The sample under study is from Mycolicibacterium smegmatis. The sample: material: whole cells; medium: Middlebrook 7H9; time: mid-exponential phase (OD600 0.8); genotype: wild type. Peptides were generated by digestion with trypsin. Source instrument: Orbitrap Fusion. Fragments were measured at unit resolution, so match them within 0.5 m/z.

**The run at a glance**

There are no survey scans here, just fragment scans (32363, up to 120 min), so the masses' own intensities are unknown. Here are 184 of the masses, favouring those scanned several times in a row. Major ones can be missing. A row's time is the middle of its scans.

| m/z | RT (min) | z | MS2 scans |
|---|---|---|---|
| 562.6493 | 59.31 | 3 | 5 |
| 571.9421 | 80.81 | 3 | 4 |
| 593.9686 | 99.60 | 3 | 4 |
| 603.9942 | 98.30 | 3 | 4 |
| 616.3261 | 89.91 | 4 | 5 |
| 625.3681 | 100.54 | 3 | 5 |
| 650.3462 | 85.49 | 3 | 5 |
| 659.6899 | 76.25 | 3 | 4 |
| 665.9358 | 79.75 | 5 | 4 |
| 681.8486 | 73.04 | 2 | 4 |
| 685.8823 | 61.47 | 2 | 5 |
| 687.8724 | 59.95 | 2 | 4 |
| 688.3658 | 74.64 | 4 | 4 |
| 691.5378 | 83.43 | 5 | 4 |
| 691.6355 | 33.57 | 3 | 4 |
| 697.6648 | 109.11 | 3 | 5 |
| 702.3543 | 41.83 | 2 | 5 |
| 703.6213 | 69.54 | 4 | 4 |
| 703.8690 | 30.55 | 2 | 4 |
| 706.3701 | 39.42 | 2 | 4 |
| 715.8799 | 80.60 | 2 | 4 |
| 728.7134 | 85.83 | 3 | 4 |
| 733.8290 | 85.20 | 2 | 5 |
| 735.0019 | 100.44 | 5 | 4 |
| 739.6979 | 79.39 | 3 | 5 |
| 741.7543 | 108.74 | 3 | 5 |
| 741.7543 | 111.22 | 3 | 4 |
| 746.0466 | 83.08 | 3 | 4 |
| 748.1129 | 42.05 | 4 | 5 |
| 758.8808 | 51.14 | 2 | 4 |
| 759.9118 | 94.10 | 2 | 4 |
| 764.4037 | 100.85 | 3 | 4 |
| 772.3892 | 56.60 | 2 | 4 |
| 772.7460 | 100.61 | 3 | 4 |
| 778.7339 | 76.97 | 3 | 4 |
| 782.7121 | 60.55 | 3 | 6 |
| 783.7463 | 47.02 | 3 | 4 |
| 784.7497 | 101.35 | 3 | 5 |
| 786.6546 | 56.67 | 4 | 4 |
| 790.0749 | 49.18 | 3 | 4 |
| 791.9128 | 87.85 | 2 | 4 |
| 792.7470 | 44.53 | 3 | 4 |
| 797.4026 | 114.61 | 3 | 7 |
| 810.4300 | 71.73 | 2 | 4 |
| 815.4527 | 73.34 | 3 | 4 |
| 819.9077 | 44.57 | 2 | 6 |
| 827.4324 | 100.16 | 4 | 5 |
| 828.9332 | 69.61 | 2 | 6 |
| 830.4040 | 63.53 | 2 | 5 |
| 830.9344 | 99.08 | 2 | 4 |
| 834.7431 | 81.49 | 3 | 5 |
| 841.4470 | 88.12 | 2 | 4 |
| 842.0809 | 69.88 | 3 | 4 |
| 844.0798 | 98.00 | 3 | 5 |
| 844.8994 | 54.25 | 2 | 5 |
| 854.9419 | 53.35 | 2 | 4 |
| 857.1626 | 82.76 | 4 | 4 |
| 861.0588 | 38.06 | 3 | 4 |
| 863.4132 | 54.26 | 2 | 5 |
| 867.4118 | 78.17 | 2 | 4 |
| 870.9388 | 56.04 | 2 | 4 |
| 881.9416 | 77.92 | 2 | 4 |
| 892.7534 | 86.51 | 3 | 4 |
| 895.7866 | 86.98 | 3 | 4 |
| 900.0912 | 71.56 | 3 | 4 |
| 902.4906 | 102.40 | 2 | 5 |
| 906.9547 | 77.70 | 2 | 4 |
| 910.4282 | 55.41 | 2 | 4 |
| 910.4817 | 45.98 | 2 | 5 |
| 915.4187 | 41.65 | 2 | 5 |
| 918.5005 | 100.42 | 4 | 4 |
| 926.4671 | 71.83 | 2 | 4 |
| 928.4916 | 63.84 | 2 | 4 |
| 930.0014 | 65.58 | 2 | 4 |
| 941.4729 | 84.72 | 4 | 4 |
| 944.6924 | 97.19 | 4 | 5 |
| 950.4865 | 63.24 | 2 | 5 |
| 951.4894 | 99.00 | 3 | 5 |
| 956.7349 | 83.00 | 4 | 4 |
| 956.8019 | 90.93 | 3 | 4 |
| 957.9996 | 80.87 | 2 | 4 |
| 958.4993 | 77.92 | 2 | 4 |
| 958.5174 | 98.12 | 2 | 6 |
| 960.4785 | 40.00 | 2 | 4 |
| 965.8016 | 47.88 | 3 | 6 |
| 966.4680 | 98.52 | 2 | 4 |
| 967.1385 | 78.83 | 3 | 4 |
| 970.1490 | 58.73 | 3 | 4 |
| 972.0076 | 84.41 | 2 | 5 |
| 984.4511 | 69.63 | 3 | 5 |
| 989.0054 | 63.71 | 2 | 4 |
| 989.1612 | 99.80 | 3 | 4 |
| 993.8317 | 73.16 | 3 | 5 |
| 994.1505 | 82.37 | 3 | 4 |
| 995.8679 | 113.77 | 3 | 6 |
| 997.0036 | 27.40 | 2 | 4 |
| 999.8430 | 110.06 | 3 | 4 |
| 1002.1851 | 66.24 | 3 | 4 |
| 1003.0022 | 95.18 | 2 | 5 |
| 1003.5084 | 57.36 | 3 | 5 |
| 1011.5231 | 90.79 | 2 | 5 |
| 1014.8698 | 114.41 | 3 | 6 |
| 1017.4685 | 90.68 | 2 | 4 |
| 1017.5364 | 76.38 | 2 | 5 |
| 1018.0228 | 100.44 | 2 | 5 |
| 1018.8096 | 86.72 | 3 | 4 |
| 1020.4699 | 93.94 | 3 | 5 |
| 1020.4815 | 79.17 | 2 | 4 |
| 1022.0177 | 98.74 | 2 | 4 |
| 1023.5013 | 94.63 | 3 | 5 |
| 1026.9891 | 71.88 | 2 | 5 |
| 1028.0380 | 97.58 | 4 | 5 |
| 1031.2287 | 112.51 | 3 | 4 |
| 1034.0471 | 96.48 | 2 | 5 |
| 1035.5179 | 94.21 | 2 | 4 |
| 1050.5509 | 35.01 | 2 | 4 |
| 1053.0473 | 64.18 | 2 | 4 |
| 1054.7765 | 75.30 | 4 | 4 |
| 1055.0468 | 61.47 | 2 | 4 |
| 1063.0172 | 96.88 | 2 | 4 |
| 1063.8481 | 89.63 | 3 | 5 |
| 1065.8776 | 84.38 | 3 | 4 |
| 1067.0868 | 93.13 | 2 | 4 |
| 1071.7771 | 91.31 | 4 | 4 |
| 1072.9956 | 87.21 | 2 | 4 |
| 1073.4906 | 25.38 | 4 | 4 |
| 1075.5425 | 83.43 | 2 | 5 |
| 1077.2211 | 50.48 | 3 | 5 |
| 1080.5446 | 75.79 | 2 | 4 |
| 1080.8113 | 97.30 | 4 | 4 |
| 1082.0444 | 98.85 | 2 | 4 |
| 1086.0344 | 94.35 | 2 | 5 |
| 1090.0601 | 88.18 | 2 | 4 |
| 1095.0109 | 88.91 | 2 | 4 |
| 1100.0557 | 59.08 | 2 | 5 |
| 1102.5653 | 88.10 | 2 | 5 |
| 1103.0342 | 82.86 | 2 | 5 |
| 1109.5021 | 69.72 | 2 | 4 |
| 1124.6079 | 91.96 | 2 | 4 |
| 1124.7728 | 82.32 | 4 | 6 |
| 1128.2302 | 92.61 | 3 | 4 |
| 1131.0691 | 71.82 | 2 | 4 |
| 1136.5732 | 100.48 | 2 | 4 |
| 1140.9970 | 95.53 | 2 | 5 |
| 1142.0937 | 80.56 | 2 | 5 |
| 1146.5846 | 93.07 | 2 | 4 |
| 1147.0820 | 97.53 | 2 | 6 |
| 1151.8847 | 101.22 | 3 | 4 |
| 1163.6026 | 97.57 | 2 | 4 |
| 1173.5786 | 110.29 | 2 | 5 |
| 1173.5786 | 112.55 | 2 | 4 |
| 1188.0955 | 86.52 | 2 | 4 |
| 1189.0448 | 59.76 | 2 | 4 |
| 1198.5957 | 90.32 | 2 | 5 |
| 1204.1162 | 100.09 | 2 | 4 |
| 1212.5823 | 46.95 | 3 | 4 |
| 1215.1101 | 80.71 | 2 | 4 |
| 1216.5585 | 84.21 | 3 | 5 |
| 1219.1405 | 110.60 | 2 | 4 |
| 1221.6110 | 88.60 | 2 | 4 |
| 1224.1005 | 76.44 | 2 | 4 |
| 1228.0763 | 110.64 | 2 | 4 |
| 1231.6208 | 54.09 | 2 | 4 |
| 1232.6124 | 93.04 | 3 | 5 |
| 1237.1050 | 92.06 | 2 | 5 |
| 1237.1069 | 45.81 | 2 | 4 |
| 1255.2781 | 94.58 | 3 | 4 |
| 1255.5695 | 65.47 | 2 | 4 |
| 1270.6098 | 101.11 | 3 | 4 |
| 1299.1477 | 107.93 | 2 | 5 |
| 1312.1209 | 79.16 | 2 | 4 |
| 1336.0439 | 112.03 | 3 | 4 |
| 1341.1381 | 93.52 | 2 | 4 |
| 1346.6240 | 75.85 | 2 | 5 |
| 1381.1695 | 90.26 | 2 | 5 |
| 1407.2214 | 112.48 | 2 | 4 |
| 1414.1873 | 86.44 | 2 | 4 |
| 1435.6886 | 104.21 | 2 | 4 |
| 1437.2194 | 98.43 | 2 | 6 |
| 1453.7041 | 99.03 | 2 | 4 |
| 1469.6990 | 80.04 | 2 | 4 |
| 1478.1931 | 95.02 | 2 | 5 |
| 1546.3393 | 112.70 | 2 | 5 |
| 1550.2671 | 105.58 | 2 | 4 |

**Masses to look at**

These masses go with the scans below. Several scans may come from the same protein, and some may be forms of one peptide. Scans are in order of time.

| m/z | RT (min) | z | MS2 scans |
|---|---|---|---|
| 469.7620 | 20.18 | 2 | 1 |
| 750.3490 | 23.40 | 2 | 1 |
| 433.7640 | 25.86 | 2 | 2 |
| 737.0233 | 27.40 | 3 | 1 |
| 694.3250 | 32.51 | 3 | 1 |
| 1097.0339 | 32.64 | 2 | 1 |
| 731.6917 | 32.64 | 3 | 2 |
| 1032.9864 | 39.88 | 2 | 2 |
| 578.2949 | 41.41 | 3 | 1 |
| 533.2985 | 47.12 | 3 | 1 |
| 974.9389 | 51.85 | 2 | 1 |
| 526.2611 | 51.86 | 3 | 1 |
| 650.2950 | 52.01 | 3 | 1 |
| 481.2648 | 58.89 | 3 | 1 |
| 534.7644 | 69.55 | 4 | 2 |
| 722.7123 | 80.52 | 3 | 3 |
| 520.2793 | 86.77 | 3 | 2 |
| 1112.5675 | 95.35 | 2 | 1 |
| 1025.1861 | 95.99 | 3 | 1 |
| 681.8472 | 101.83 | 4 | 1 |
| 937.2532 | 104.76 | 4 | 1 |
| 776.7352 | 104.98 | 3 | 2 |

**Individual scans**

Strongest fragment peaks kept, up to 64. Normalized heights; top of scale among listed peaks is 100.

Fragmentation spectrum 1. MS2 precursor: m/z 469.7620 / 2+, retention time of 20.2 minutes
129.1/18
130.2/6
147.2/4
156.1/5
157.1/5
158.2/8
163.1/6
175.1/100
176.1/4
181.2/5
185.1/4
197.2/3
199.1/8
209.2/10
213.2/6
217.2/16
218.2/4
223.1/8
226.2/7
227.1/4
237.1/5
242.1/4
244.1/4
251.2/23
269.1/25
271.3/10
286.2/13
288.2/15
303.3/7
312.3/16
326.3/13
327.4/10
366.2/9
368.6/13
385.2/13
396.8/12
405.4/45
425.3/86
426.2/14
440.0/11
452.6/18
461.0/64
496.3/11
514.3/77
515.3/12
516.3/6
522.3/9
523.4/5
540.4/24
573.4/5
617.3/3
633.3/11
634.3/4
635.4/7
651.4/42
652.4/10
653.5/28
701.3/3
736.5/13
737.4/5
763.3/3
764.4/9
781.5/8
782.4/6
Candidate: ERIDHLR
Probability correct: 0.99
Protein: Luciferase-like domain-containing protein (MSMEG_5592, A0R3T9)
Explained peaks: y1 at 175.1 | y2 at 288.2 | y3 at 425.3 | y4 at 540.4 | y5 at 653.5 | y6^2 at 405.4 | b2 at 286.2 | b4 at 514.3 | b5 at 651.4 | b6 at 764.4 | y1-18 at 157.1 | y1-17 at 158.2 | y4-18 at 522.3 | y5-18 at 635.4 | b2-17 at 269.1 | b4-18 at 496.3 | b5-18 at 633.3 | a6 at 736.5 | p-18^2 at 461.0 | y3 M+1 at 426.2 | b4 M+1 at 515.3 | b5 M+1 at 652.4

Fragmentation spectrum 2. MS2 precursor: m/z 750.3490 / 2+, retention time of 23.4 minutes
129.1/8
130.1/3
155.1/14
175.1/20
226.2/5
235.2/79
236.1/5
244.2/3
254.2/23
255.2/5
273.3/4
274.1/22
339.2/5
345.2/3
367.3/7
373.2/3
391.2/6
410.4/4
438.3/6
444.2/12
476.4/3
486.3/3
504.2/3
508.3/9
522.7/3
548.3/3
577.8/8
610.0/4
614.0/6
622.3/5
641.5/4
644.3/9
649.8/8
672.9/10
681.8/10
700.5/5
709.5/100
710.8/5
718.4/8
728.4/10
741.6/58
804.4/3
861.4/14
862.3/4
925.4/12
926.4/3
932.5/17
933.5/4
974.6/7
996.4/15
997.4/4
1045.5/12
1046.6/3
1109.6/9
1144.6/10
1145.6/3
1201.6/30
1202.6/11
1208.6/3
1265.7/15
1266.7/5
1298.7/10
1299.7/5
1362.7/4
Candidate: HPGVLAGSASDM[Oxidation]ADR
Probability correct: 0.99
Protein: Luciferase-like domain-containing protein (MSMEG_5592, A0R3T9)
Explained peaks: y1 at 175.1 | y4 at 508.3 | y9 at 925.4 | y10 at 996.4 | y11 at 1109.6 | y12 at 1208.6 | y13 at 1265.7 | y14 at 1362.7 | y14^2 at 681.8 | b2 at 235.2 | b4 at 391.2 | b5 at 504.2 | y14-18^2 at 672.9 | b3-18 at 274.1 | b4-18 at 373.2 | b5-18 at 486.3 | b11-18 at 974.6 | a5 at 476.4 | p-18^2 at 741.6 | y9 M+1 at 926.4 | y10 M+1 at 997.4 | y13 M+1 at 1266.7

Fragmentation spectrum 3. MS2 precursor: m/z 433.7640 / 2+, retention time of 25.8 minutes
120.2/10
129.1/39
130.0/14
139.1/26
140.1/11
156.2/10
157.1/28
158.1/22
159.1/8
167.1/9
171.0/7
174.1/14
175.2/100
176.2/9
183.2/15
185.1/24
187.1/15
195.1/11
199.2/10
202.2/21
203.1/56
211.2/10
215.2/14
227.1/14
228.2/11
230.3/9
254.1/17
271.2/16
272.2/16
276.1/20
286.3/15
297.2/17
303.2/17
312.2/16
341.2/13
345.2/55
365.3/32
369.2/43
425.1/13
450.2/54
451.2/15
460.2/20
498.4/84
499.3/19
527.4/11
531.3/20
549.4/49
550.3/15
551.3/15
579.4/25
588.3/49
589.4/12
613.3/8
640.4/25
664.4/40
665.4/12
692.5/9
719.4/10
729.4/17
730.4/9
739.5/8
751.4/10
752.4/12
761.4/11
Candidate: PRDPLLR
Probability correct: 0.90
Protein: Propionyl-CoA carboxylase beta chain (MSMEG_4329, A0R0B6)
Explained peaks: y1 at 175.2 | y4 at 498.4 | y5 at 613.3 | b2 at 254.1 | b3 at 369.2 | b5 at 579.4 | b6 at 692.5 | y1-18 at 157.1 | y2-17 at 271.2 | a3 at 341.2 | p-18^2 at 425.1 | y4 M+1 at 499.3

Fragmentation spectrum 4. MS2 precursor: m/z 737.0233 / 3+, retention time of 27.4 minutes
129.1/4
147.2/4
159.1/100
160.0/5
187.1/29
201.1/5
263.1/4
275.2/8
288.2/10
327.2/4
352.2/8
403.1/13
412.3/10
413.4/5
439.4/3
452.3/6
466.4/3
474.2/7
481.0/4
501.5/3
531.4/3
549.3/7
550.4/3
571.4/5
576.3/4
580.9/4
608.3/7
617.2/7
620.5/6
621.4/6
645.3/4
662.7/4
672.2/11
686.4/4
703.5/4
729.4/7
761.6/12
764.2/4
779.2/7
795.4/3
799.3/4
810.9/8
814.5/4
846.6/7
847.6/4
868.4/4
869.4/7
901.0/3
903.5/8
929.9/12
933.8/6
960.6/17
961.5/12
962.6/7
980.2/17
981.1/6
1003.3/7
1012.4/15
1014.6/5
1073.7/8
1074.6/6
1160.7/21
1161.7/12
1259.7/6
Candidate: SVTGEDVDM[Oxidation]VSLGGPEAHHKK
Probability correct: 0.99
Protein: Propionyl-CoA carboxylase beta chain (MSMEG_4329, A0R0B6)
Explained peaks: y1 at 147.2 | y2 at 275.2 | y3 at 412.3 | y4 at 549.3 | y5 at 620.5 | y7 at 846.6 | y8 at 903.5 | y8^2 at 452.3 | y9 at 960.6 | y10 at 1073.7 | y11 at 1160.7 | y11^2 at 580.9 | y12 at 1259.7 | y14^2 at 761.6 | y15^2 at 810.9 | y16^2 at 868.4 | y19^2 at 1012.4 | b2 at 187.1 | b3 at 288.2 | b5 at 474.2 | b16^2 at 795.4 | y1-18 at 129.1 | b4-18 at 327.2 | a2 at 159.1 | y7 M+1 at 847.6 | y10 M+1 at 1074.6 | y11 M+1 at 1161.7

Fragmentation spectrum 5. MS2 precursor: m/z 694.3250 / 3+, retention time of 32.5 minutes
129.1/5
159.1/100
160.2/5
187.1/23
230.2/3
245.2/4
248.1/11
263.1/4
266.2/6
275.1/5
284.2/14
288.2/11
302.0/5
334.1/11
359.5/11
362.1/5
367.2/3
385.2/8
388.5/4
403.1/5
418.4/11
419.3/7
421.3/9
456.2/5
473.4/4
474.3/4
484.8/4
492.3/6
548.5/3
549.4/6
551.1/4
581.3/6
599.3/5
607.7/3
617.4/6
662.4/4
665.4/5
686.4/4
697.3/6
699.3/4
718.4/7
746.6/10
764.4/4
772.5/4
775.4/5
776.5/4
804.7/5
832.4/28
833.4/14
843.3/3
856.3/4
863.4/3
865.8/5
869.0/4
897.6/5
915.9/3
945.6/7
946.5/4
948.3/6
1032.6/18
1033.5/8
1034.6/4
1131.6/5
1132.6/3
Against scan 4, the neutral mass is about 128.09 Da lighter. Shared peaks include that scan's b2 and b3. Moved by the same mass: that scan's y3 to 284.2 (y2 here), y4 to 421.3 (y3 here), y5 to 492.3 (y4 here), y7 to 718.4 (y6 here), y8 to 775.4 (y7 here).
Candidate: SVTGEDVDM[Oxidation]VSLGGPEAHHK
Probability correct: 0.99
Protein: Propionyl-CoA carboxylase beta chain (MSMEG_4329, A0R0B6)
Explained peaks: y2 at 284.2 | y3 at 421.3 | y4 at 492.3 | y6 at 718.4 | y6^2 at 359.5 | y7 at 775.4 | y8 at 832.4 | y9 at 945.6 | y10 at 1032.6 | y11 at 1131.6 | y13^2 at 697.3 | y14^2 at 746.6 | y16^2 at 869.0 | y17^2 at 897.6 | b2 at 187.1 | b3 at 288.2 | y1-18 at 129.1 | y2-18 at 266.2 | b5-18 at 456.2 | a2 at 159.1 | y8 M+1 at 833.4 | y9 M+1 at 946.5 | y10 M+1 at 1033.5 | y11 M+1 at 1132.6

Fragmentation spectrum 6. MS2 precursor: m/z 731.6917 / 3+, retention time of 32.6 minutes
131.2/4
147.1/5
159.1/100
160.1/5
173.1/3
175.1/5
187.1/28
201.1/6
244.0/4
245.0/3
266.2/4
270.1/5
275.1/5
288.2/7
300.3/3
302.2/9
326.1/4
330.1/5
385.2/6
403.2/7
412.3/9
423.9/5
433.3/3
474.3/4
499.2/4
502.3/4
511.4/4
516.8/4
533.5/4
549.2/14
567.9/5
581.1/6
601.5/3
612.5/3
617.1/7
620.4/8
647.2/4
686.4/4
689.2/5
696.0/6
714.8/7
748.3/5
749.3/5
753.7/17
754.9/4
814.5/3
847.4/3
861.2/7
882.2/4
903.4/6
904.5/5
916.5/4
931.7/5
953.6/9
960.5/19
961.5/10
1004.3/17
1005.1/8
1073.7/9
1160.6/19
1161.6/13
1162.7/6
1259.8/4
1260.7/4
Compared with scan 4, the neutral mass is about 15.99 Da lighter. The peaks in common include scan 4's y3, y4, y5, y9, y10, y11, y11^2 and y12. Moved by the same mass, divided by the ion's charge: scan 4's y14^2 to 753.7, y19^2 to 1004.3.
Candidate: SVTGEDVDMVSLGGPEAHHKK
Probability correct: 0.99
Protein: Propionyl-CoA carboxylase beta chain (MSMEG_4329, A0R0B6)
Explained peaks: y1 at 147.1 | y3 at 412.3 | y4 at 549.2 | y5 at 620.4 | y7^2 at 423.9 | y9 at 960.5 | y10 at 1073.7 | y11 at 1160.6 | y11^2 at 581.1 | y12 at 1259.8 | y13^2 at 696.0 | y14^2 at 753.7 | y18^2 at 953.6 | y19^2 at 1004.3 | b2 at 187.1 | b3 at 288.2 | b5 at 474.3 | b3-18 at 270.1 | a2 at 159.1 | y9 M+1 at 961.5 | y11 M+1 at 1161.6

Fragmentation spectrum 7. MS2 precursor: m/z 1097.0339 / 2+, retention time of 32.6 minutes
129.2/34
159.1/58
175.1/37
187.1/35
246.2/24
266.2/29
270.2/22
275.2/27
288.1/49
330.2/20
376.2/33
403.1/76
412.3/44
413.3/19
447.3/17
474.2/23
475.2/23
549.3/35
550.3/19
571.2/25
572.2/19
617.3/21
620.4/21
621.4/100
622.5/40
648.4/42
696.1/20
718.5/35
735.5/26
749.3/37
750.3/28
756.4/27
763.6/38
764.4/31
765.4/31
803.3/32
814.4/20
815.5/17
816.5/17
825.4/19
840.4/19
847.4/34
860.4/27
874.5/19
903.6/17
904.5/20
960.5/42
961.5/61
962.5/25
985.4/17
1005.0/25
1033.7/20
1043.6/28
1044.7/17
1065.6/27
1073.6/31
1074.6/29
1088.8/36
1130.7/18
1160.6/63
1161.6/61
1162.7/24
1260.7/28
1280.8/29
The same neutral mass as scan 6, in a different charge state and at about the same time. Recurring here: that scan's b5, y3, y4, y5, y9, y10, y11 and y13^2.
Candidate: SVTGEDVDMVSLGGPEAHHKK
Probability correct: 0.99
Protein: Propionyl-CoA carboxylase beta chain (MSMEG_4329, A0R0B6)
Explained peaks: y2 at 275.2 | y3 at 412.3 | y4 at 549.3 | y5 at 620.4 | y6 at 749.3 | y8 at 903.6 | y9 at 960.5 | y10 at 1073.6 | y11 at 1160.6 | y13^2 at 696.1 | y16^2 at 860.4 | b2 at 187.1 | b3 at 288.1 | b5 at 474.2 | b8 at 803.3 | y1-18 at 129.2 | b3-18 at 270.2 | b6-18 at 571.2 | a2 at 159.1

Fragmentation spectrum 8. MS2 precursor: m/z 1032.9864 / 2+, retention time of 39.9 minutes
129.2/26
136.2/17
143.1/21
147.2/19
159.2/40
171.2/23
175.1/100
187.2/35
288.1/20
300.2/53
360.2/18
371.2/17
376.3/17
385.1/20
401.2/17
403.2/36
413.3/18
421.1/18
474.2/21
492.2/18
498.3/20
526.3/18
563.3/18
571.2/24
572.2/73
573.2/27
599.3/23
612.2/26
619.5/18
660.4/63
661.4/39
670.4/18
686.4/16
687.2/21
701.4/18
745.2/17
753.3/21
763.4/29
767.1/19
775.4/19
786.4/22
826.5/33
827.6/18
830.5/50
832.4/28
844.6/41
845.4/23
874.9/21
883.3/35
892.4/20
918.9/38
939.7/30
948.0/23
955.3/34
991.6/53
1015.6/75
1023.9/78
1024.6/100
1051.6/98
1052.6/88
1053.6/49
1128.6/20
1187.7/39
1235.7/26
Against scan 5, the neutral mass is about 15.99 Da lighter. The peaks in common include that scan's b2, b3, y3, y4, y7 and y8.
Candidate: SVTGEDVDMVSLGGPEAHHK
Probability correct: 0.90
Protein: Propionyl-CoA carboxylase beta chain (MSMEG_4329, A0R0B6)
Explained peaks: y1 at 147.2 | y3 at 421.1 | y4 at 492.2 | y7 at 775.4 | y8 at 832.4 | b2 at 187.2 | b3 at 288.1 | b5 at 474.2 | y1-18 at 129.2 | y3-18 at 403.2 | y6-17 at 701.4 | b6-18 at 571.2 | b7-18 at 670.4 | a2 at 159.2 | p-18^2 at 1023.9

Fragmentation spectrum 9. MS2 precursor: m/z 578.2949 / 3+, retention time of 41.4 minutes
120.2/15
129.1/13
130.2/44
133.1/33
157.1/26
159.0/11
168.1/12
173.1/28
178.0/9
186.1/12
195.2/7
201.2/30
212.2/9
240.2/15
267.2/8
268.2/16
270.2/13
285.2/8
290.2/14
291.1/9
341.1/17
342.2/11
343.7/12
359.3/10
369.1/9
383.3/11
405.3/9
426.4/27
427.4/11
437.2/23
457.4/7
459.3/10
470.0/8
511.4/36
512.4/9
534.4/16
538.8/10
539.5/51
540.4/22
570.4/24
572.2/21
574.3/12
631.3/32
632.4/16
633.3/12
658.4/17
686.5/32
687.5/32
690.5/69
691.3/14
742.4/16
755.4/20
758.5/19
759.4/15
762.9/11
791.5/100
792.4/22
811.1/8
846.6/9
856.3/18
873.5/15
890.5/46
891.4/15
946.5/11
Candidate: RLVGLFC[Carbamidomethyl]QQGHFDR
Probability correct: 0.99
Protein: Propionyl-CoA carboxylase beta chain (MSMEG_4329, A0R0B6)
Explained peaks: y2 at 290.2 | y3 at 437.2 | y4 at 574.3 | y5 at 631.3 | y6 at 759.4 | b2 at 270.2 | b4 at 426.4 | b5 at 539.5 | b6 at 686.5 | b6^2 at 343.7 | b7 at 846.6 | y1-18 at 157.1 | a1 at 129.1 | a5 at 511.4 | a6 at 658.4 | imm F at 120.2 | b4 M+1 at 427.4 | b5 M+1 at 540.4 | y5 M+1 at 632.4

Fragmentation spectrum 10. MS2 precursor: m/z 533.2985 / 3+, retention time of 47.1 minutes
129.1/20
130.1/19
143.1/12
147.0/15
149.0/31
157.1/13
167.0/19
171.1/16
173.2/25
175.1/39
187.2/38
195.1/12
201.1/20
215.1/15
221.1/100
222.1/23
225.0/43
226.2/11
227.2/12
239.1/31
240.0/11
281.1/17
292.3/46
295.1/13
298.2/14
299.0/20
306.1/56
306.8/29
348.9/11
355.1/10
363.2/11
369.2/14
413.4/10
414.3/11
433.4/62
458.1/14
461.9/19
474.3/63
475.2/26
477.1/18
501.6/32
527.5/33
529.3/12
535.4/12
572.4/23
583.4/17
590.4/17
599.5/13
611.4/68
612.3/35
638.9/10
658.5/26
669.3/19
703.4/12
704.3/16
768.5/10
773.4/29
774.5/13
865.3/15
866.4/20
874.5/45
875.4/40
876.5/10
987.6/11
Candidate: RFLGHLTDEQLLR
Probability correct: 0.99
Protein: Luciferase-like domain-containing protein (MSMEG_5592, A0R3T9)
Explained peaks: y1 at 175.1 | y3^2 at 201.1 | y4 at 529.3 | y5 at 658.5 | y6 at 773.4 | y7 at 874.5 | y8 at 987.6 | b4 at 474.3 | b5 at 611.4 | b5^2 at 306.1 | b7^2 at 413.4 | b9^2 at 535.4 | b10^2 at 599.5 | y1-18 at 157.1 | b8-18^2 at 461.9 | b10-18^2 at 590.4 | b12-18^2 at 703.4 | a1 at 129.1 | a5 at 583.4 | p-18^3 at 527.5 | b4 M+1 at 475.2 | b5 M+1 at 612.3 | y6 M+1 at 774.5

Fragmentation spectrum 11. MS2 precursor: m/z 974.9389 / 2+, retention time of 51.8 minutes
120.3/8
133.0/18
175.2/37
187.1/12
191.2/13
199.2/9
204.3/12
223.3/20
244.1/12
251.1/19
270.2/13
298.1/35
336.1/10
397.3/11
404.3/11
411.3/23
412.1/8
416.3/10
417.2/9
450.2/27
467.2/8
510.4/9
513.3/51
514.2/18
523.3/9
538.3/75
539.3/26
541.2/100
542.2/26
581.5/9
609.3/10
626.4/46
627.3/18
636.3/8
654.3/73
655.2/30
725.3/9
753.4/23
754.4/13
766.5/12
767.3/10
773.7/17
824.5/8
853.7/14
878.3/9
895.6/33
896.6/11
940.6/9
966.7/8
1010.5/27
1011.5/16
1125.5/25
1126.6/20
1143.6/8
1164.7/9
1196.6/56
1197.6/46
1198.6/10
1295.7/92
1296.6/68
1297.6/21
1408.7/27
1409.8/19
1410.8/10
Candidate: SGVC[Carbamidomethyl]HIVADDELDAYER
Probability correct: 0.99
Protein: Propionyl-CoA carboxylase beta chain (MSMEG_4329, A0R0B6)
Explained peaks: y1 at 175.2 | y3 at 467.2 | y4 at 538.3 | y6 at 766.5 | y7 at 895.6 | y8 at 1010.5 | y9 at 1125.5 | y10 at 1196.6 | y11 at 1295.7 | y12 at 1408.7 | y13^2 at 773.7 | y14^2 at 853.7 | b3 at 244.1 | b4 at 404.3 | b5 at 541.2 | b6 at 654.3 | b7 at 753.4 | b8 at 824.5 | y3-17 at 450.2 | b5-18 at 523.3 | a5 at 513.3 | a6 at 626.4 | y5-17 or b6-18 at 636.3 | y4 M+1 at 539.3 | b5 M+1 at 542.2 | b6 M+1 at 655.2 | b7 M+1 at 754.4 | y7 M+1 at 896.6 | y8 M+1 at 1011.5 | y9 M+1 at 1126.6 | y10 M+1 at 1197.6 | y12 M+1 at 1409.8

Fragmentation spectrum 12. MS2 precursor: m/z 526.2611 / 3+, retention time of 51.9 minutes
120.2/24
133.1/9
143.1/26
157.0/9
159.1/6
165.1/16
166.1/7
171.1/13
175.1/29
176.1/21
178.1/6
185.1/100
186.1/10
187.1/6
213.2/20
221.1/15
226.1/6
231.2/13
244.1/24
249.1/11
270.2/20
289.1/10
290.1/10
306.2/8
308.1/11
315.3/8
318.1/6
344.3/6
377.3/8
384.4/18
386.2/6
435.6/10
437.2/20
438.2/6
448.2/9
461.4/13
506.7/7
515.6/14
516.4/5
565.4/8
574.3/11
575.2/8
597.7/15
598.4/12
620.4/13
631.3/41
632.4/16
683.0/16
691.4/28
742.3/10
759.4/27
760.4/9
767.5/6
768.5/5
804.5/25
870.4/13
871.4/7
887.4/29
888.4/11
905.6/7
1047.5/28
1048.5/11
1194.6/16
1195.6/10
Compared with scan 9, this peptide measures about 156.10 Da lighter. Shared peaks include that scan's y2, y3, y4, y5 and y6. Moved by the same mass: that scan's b4 to 270.2 (b3 here).
Candidate: LVGLFC[Carbamidomethyl]QQGHFDR
Probability correct: 0.99
Protein: Propionyl-CoA carboxylase beta chain (MSMEG_4329, A0R0B6)
Explained peaks: y1 at 175.1 | y2 at 290.1 | y3 at 437.2 | y4 at 574.3 | y5 at 631.3 | y6 at 759.4 | y7 at 887.4 | y8 at 1047.5 | y9 at 1194.6 | y9^2 at 597.7 | y11^2 at 683.0 | b2 at 213.2 | b3 at 270.2 | y6-17 at 742.3 | y7-17 at 870.4 | a2 at 185.1 | imm F at 120.2 | y3 M+1 at 438.2 | y5 M+1 at 632.4 | y6 M+1 at 760.4 | y7-17 M+1 at 871.4 | y7 M+1 at 888.4 | y8 M+1 at 1048.5 | y9 M+1 at 1195.6

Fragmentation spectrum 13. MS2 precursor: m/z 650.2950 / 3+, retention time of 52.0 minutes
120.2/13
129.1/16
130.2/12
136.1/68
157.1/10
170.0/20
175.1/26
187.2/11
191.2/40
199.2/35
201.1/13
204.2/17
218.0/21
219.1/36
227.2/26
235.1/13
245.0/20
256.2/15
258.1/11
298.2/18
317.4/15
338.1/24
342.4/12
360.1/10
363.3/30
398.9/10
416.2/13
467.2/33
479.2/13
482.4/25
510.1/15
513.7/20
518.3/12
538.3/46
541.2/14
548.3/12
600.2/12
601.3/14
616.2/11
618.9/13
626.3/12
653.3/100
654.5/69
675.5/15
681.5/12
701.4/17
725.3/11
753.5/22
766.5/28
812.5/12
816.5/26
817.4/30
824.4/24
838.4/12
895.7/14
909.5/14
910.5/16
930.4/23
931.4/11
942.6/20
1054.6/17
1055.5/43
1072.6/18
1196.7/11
Same neutral mass as scan 11, at another charge and at about the same time. The peaks in common include scan 11's b5, b7, b8, y1, y3, y4 and y6.
Candidate: SGVC[Carbamidomethyl]HIVADDELDAYER
Probability correct: 0.99
Protein: Propionyl-CoA carboxylase beta chain (MSMEG_4329, A0R0B6)
Explained peaks: y1 at 175.1 | y3 at 467.2 | y4 at 538.3 | y5 at 653.3 | y6 at 766.5 | b5 at 541.2 | b7 at 753.5 | b8 at 824.4 | b10 at 1054.6 | y1-18 at 157.1 | imm Y at 136.1

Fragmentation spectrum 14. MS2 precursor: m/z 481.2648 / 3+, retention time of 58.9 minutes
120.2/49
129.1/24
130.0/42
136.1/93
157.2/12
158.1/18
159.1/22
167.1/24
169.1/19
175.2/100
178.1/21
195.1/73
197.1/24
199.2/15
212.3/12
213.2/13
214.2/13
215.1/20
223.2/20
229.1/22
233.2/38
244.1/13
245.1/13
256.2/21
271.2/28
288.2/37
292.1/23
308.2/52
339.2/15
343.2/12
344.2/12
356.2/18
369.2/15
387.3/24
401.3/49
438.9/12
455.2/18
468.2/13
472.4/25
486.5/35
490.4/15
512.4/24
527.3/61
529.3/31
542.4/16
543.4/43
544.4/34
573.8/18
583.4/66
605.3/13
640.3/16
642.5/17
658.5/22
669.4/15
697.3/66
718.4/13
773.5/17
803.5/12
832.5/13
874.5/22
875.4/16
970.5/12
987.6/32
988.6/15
Relative to scan 10, this peptide measures about 156.10 Da lighter. The peaks in common include that scan's y1, y4, y5, y6, y7 and y8. Shifted by that mass: scan 10's b5 to 455.2 (b4 here).
Candidate: FLGHLTDEQLLR
Probability correct: 0.99
Protein: Luciferase-like domain-containing protein (MSMEG_5592, A0R3T9)
Explained peaks: y1 at 175.2 | y2 at 288.2 | y3 at 401.3 | y4 at 529.3 | y5 at 658.5 | y6 at 773.5 | y6^2 at 387.3 | y7 at 874.5 | y8 at 987.6 | b4 at 455.2 | b6 at 669.4 | y1-17 at 158.1 | y2-17 at 271.2 | y8-17 at 970.5 | a2 at 233.2 | y4-17 or b9-18^2 at 512.4 | imm F at 120.2 | y7 M+1 at 875.4 | y8 M+1 at 988.6

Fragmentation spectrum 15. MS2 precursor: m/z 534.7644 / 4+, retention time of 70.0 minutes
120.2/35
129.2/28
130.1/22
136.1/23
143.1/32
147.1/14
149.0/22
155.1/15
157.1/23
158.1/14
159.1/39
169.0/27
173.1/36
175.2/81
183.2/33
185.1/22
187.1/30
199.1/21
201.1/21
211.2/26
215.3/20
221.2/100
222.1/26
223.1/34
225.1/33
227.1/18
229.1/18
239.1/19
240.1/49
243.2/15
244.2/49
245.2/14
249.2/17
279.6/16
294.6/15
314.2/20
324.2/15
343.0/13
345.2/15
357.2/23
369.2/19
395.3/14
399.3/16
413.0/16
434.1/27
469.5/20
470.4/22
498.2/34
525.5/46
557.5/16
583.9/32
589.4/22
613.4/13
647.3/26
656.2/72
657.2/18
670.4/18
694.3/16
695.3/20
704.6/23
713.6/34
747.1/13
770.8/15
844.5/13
Candidate: LSTFFDDGSVELLHERDR
Probability correct: 0.99
Protein: Propionyl-CoA carboxylase beta chain (MSMEG_4329, A0R0B6)
Explained peaks: y1 at 175.2 | y9^2 at 583.9 | y12^2 at 713.6 | y13^2 at 770.8 | y14^2 at 844.5 | b2 at 201.1 | y1-18 at 157.1 | y5-17 at 695.3 | b2-18 at 183.2 | a2 at 173.1 | y11^2 or b12^2 at 656.2 | imm F at 120.2

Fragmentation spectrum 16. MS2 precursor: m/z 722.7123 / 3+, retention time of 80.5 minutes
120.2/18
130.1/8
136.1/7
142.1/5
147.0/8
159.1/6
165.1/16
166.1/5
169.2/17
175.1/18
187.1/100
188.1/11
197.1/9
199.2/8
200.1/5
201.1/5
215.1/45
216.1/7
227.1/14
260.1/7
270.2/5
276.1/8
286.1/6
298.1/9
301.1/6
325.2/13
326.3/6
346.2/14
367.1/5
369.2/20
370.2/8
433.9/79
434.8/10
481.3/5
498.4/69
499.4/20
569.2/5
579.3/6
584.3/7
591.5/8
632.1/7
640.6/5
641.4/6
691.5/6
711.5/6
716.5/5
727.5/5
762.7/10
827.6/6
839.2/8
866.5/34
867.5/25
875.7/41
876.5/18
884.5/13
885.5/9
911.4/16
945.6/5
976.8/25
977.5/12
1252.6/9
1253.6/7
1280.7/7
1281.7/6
Candidate: TIMAPEAAAESLDPRDPLLR
Probability correct: 0.99
Protein: Propionyl-CoA carboxylase beta chain (MSMEG_4329, A0R0B6)
Explained peaks: y1 at 175.1 | y4 at 498.4 | y7 at 866.5 | y7^2 at 433.9 | y10^2 at 591.5 | y12^2 at 691.5 | y14^2 at 762.7 | y16^2 at 875.7 | y17^2 at 911.4 | y18^2 at 976.8 | b2 at 215.1 | b3 at 346.2 | y2-18 at 270.2 | y4-17 at 481.3 | b2-18 at 197.1 | a2 at 187.1 | y4 M+1 at 499.4 | y7 M+1 at 867.5

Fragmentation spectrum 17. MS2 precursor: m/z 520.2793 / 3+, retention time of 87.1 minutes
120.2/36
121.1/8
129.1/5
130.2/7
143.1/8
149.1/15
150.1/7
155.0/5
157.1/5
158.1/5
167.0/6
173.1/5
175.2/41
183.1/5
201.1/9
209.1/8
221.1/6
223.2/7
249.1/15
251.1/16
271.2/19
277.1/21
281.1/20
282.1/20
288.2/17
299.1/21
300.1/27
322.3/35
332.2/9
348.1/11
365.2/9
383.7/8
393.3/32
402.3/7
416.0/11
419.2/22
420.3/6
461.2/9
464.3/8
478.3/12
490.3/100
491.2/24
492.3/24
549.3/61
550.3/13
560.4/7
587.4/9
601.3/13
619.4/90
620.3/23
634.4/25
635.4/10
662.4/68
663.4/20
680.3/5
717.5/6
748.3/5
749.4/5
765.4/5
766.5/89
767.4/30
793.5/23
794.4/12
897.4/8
Candidate: ALHAVGLMFEAMIR
Probability correct: 0.99
Protein: Propionyl-CoA carboxylase beta chain (MSMEG_4329, A0R0B6)
Explained peaks: y1 at 175.2 | y2 at 288.2 | y3 at 419.2 | y4 at 490.3 | y5 at 619.4 | y6 at 766.5 | y6^2 at 383.7 | y7 at 897.4 | b3 at 322.3 | b4 at 393.3 | b6 at 549.3 | b7 at 662.4 | b7^2 at 332.2 | b8 at 793.5 | y1-17 at 158.1 | y2-17 at 271.2 | y3-17 at 402.3 | y5-18 at 601.3 | y6-18 at 748.3 | y6-17 at 749.4 | a5 at 464.3 | imm F at 120.2 | y3 M+1 at 420.3 | y4 M+1 at 491.2 | b6 M+1 at 550.3 | y5 M+1 at 620.3 | b7 M+1 at 663.4 | y6 M+1 at 767.4 | b8 M+1 at 794.4

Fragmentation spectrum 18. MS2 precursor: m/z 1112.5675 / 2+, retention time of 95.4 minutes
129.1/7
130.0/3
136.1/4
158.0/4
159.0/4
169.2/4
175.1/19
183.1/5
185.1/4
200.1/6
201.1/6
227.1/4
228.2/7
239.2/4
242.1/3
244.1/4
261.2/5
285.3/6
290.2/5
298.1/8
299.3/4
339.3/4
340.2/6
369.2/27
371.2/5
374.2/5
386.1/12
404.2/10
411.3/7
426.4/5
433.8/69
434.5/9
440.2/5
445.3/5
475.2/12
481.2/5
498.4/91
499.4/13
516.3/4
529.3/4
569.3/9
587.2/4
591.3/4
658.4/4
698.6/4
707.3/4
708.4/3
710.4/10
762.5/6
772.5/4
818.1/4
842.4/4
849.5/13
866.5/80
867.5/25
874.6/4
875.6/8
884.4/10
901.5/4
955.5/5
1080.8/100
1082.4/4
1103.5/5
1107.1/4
Against scan 16, the neutral mass is about 58.01 Da heavier. Shared peaks include scan 16's y1, y4, y7, y10^2, y14^2 and y16^2. Moved by the same mass: that scan's b3 to 404.2.
Candidate: [Acetyl]-TIM[Oxidation]APEAAAESLDPRDPLLR
Probability correct: 0.90
Protein: Propionyl-CoA carboxylase beta chain (MSMEG_4329, A0R0B6)
Explained peaks: y1 at 175.1 | y4 at 498.4 | y7 at 866.5 | y10^2 at 591.3 | y14^2 at 762.5 | y16^2 at 875.6 | b3 at 404.2 | b4 at 475.2 | b7 at 772.5 | y1-17 at 158.0 | y7-17 at 849.5 | b2-18 at 239.2 | b3-18 at 386.1 | y4 M+1 at 499.4 | y7 M+1 at 867.5

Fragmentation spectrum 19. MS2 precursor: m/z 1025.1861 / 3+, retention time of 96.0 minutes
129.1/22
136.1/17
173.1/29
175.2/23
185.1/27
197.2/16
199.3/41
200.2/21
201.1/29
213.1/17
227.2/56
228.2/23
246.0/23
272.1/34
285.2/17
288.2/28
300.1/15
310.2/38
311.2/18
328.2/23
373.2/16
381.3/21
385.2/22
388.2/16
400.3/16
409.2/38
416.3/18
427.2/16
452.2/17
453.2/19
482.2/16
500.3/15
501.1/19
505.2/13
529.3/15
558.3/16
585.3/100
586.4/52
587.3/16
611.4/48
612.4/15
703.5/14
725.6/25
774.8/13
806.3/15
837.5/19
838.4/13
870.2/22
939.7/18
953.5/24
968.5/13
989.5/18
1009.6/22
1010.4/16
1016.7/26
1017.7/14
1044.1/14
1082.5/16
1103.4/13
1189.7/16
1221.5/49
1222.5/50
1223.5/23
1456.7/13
Candidate: LLTVAAQTADIVGLTGGDGVPDGDHDPLAER
Probability correct: 0.90
Protein: Luciferase-like domain-containing protein (MSMEG_5592, A0R3T9)
Explained peaks: y1 at 175.2 | y5 at 585.3 | y7 at 837.5 | y9 at 1009.6 | y9^2 at 505.2 | y11 at 1221.5 | y11^2 at 611.4 | y19^2 at 939.7 | y22^2 at 1103.4 | b2 at 227.2 | b3 at 328.2 | b4 at 427.2 | b3-18 at 310.2 | b15-18^2 at 725.6 | a2 at 199.3 | y5 M+1 at 586.4 | y9 M+1 at 1010.4

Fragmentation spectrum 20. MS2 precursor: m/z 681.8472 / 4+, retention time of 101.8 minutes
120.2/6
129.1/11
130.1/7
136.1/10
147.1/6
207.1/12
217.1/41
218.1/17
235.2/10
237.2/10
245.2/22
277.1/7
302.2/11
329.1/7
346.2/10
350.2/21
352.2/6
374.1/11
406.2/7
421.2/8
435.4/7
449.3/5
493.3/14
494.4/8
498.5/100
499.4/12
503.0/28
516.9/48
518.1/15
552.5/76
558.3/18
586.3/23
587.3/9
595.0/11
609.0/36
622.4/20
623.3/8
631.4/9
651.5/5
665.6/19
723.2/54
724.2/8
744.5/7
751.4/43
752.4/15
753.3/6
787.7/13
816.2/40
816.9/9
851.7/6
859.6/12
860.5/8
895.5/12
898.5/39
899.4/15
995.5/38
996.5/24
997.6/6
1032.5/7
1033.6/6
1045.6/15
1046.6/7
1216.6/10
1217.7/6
Candidate: AYDVHPLVHALLDEGVPFEEFQAK
Probability correct: 0.99
Protein: Propionyl-CoA carboxylase beta chain (MSMEG_4329, A0R0B6)
Explained peaks: y1 at 147.1 | y2 at 218.1 | y3 at 346.2 | y4 at 493.3 | y5 at 622.4 | y6 at 751.4 | y7 at 898.5 | y8 at 995.5 | y8^2 at 498.5 | b2 at 235.2 | b3 at 350.2 | b4 at 449.3 | b5 at 586.3 | b8 at 895.5 | b9 at 1032.5 | b9^2 at 516.9 | b10^2 at 552.5 | b11 at 1216.6 | b11^2 at 609.0 | b12^2 at 665.6 | b13^2 at 723.2 | b14^2 at 787.7 | b15^2 at 816.2 | y1-18 at 129.1 | y3-17 at 329.1 | b2-18 at 217.1 | a2 at 207.1 | a4 at 421.2 | a5 at 558.3 | imm F at 120.2 | imm Y at 136.1 | b5 M+1 at 587.3 | y5 M+1 at 623.3 | y6 M+1 at 752.4 | y7 M+1 at 899.4 | y8 M+1 at 996.5 | b11 M+1 at 1217.7

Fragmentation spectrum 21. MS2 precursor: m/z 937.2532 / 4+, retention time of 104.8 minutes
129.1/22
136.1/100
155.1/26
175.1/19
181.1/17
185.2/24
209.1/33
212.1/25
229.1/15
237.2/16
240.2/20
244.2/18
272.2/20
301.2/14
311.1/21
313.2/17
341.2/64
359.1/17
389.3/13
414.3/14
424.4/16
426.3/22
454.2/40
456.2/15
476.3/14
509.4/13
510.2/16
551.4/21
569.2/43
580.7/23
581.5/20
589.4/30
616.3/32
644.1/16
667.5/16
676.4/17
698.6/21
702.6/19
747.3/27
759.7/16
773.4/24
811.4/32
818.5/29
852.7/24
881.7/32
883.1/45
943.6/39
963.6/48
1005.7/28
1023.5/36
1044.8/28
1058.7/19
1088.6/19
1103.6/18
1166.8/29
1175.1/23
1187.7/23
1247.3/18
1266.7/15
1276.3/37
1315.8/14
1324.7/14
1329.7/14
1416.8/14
Candidate: RAEDLGYNVIVVPDHLGAPAPFPTLTAIAAATDTIR
Probability correct: 0.90
Protein: Luciferase-like domain-containing protein (MSMEG_5592, A0R3T9)
Explained peaks: y1 at 175.1 | y3 at 389.3 | y6 at 676.4 | y7 at 747.3 | y8 at 818.5 | y11 at 1103.6 | y28^3 at 943.6 | b12 at 1329.7 | b20^2 at 1044.8 | b22^2 at 1166.8 | b4-18 at 454.2 | a1 at 129.1 | imm Y at 136.1

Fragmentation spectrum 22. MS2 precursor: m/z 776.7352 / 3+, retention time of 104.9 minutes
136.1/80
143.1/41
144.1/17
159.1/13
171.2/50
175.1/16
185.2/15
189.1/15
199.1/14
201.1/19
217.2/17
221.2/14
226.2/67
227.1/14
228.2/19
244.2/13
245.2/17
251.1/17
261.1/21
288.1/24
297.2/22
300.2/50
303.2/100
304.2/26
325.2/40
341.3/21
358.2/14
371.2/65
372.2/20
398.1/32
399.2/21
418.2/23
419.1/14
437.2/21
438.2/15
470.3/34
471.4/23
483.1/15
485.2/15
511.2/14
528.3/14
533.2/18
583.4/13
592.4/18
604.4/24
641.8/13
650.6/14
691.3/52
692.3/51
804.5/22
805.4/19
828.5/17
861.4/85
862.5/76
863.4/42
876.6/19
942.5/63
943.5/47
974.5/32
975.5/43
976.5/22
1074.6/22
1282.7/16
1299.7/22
Candidate: DTYGVSYFIVQIPHIETFAK
Probability correct: 0.90
Protein: Luciferase-like domain-containing protein (MSMEG_5592, A0R3T9)
Explained peaks: y8 at 942.5 | y9^2 at 528.3 | y10^2 at 592.4 | y11 at 1282.7 | y11^2 at 641.8 | y17^2 at 975.5 | y17^3 at 650.6 | b2 at 217.2 | b4 at 437.2 | y2-17 at 201.1 | y7-17 at 828.5 | y10-18^2 at 583.4 | b2-18 at 199.1 | a2 at 189.1 | imm Y at 136.1 | y8 M+1 at 943.5

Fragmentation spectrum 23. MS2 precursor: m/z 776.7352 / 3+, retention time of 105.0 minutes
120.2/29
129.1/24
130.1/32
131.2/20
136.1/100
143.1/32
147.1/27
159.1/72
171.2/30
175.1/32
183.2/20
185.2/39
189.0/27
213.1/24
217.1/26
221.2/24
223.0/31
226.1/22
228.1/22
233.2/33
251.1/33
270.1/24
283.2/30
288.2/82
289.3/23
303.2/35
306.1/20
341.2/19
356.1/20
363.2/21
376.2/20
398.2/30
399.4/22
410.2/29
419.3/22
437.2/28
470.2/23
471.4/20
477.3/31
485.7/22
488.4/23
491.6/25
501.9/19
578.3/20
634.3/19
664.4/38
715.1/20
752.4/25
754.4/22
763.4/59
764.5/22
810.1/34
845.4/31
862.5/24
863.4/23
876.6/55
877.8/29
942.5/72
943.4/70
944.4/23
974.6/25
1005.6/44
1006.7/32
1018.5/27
Same precursor as scan 22 and at about the same time. Recurring here: scan 22's b2, b4 and y8.
Candidate: DTYGVSYFIVQIPHIETFAK
Probability correct: 0.90
Protein: Luciferase-like domain-containing protein (MSMEG_5592, A0R3T9)
Explained peaks: y1 at 147.1 | y3^2 at 183.2 | y7 at 845.4 | y8 at 942.5 | b2 at 217.1 | b4 at 437.2 | y1-18 at 129.1 | y5-17 at 578.3 | a2 at 189.0 | a9 at 1018.5 | imm F at 120.2 | imm Y at 136.1

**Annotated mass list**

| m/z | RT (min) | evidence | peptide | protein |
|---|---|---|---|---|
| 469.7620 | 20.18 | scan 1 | ERIDHLR | Luciferase-like domain-containing protein (A0R3T9) |
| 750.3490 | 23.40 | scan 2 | HPGVLAGSASDM[Oxidation]ADR | Luciferase-like domain-containing protein (A0R3T9) |
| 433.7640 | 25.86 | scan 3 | PRDPLLR | Propionyl-CoA carboxylase beta chain (A0R0B6) |
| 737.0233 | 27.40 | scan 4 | SVTGEDVDM[Oxidation]VSLGGPEAHHKK | Propionyl-CoA carboxylase beta chain (A0R0B6) |
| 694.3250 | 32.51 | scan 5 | SVTGEDVDM[Oxidation]VSLGGPEAHHK | Propionyl-CoA carboxylase beta chain (A0R0B6) |
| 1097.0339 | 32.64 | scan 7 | SVTGEDVDMVSLGGPEAHHKK | Propionyl-CoA carboxylase beta chain (A0R0B6) |
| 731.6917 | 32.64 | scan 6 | SVTGEDVDMVSLGGPEAHHKK | Propionyl-CoA carboxylase beta chain (A0R0B6) |
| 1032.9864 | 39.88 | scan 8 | SVTGEDVDMVSLGGPEAHHK | Propionyl-CoA carboxylase beta chain (A0R0B6) |
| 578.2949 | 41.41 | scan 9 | RLVGLFC[Carbamidomethyl]QQGHFDR | Propionyl-CoA carboxylase beta chain (A0R0B6) |
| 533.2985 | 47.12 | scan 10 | RFLGHLTDEQLLR | Luciferase-like domain-containing protein (A0R3T9) |
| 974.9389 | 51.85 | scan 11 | SGVC[Carbamidomethyl]HIVADDELDAYER | Propionyl-CoA carboxylase beta chain (A0R0B6) |
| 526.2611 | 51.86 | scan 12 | LVGLFC[Carbamidomethyl]QQGHFDR | Propionyl-CoA carboxylase beta chain (A0R0B6) |
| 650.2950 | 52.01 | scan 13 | SGVC[Carbamidomethyl]HIVADDELDAYER | Propionyl-CoA carboxylase beta chain (A0R0B6) |
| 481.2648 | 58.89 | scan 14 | FLGHLTDEQLLR | Luciferase-like domain-containing protein (A0R3T9) |
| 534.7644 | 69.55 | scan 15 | LSTFFDDGSVELLHERDR | Propionyl-CoA carboxylase beta chain (A0R0B6) |
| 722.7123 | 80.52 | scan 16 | TIMAPEAAAESLDPRDPLLR | Propionyl-CoA carboxylase beta chain (A0R0B6) |
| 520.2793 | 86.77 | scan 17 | ALHAVGLMFEAMIR | Propionyl-CoA carboxylase beta chain (A0R0B6) |
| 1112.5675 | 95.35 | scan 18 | [Acetyl]-TIM[Oxidation]APEAAAESLDPRDPLLR | Propionyl-CoA carboxylase beta chain (A0R0B6) |
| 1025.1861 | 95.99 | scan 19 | LLTVAAQTADIVGLTGGDGVPDGDHDPLAER | Luciferase-like domain-containing protein (A0R3T9) |
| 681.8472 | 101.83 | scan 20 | AYDVHPLVHALLDEGVPFEEFQAK | Propionyl-CoA carboxylase beta chain (A0R0B6) |
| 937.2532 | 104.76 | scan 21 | RAEDLGYNVIVVPDHLGAPAPFPTLTAIAAATDTIR | Luciferase-like domain-containing protein (A0R3T9) |
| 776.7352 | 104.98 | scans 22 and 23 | DTYGVSYFIVQIPHIETFAK | Luciferase-like domain-containing protein (A0R3T9) |

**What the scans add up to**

- Scans 1, 2, 10, 14, 19, 21, 22 and 23: 7 peptides of Luciferase-like domain-containing protein (MSMEG_5592, A0R3T9). These scans cover residues 27-62, 118-124, 148-178, 215-242 and 248-267 of its 273 residues.
- Scans 3, 4, 5, 6, 7, 8, 9, 11, 12, 13, 15, 16, 17, 18 and 20: 10 peptides of Propionyl-CoA carboxylase beta chain (MSMEG_4329, A0R0B6). These scans cover residues 2-39, 107-120, 167-204, 207-220 and 241-264 of its 474 residues.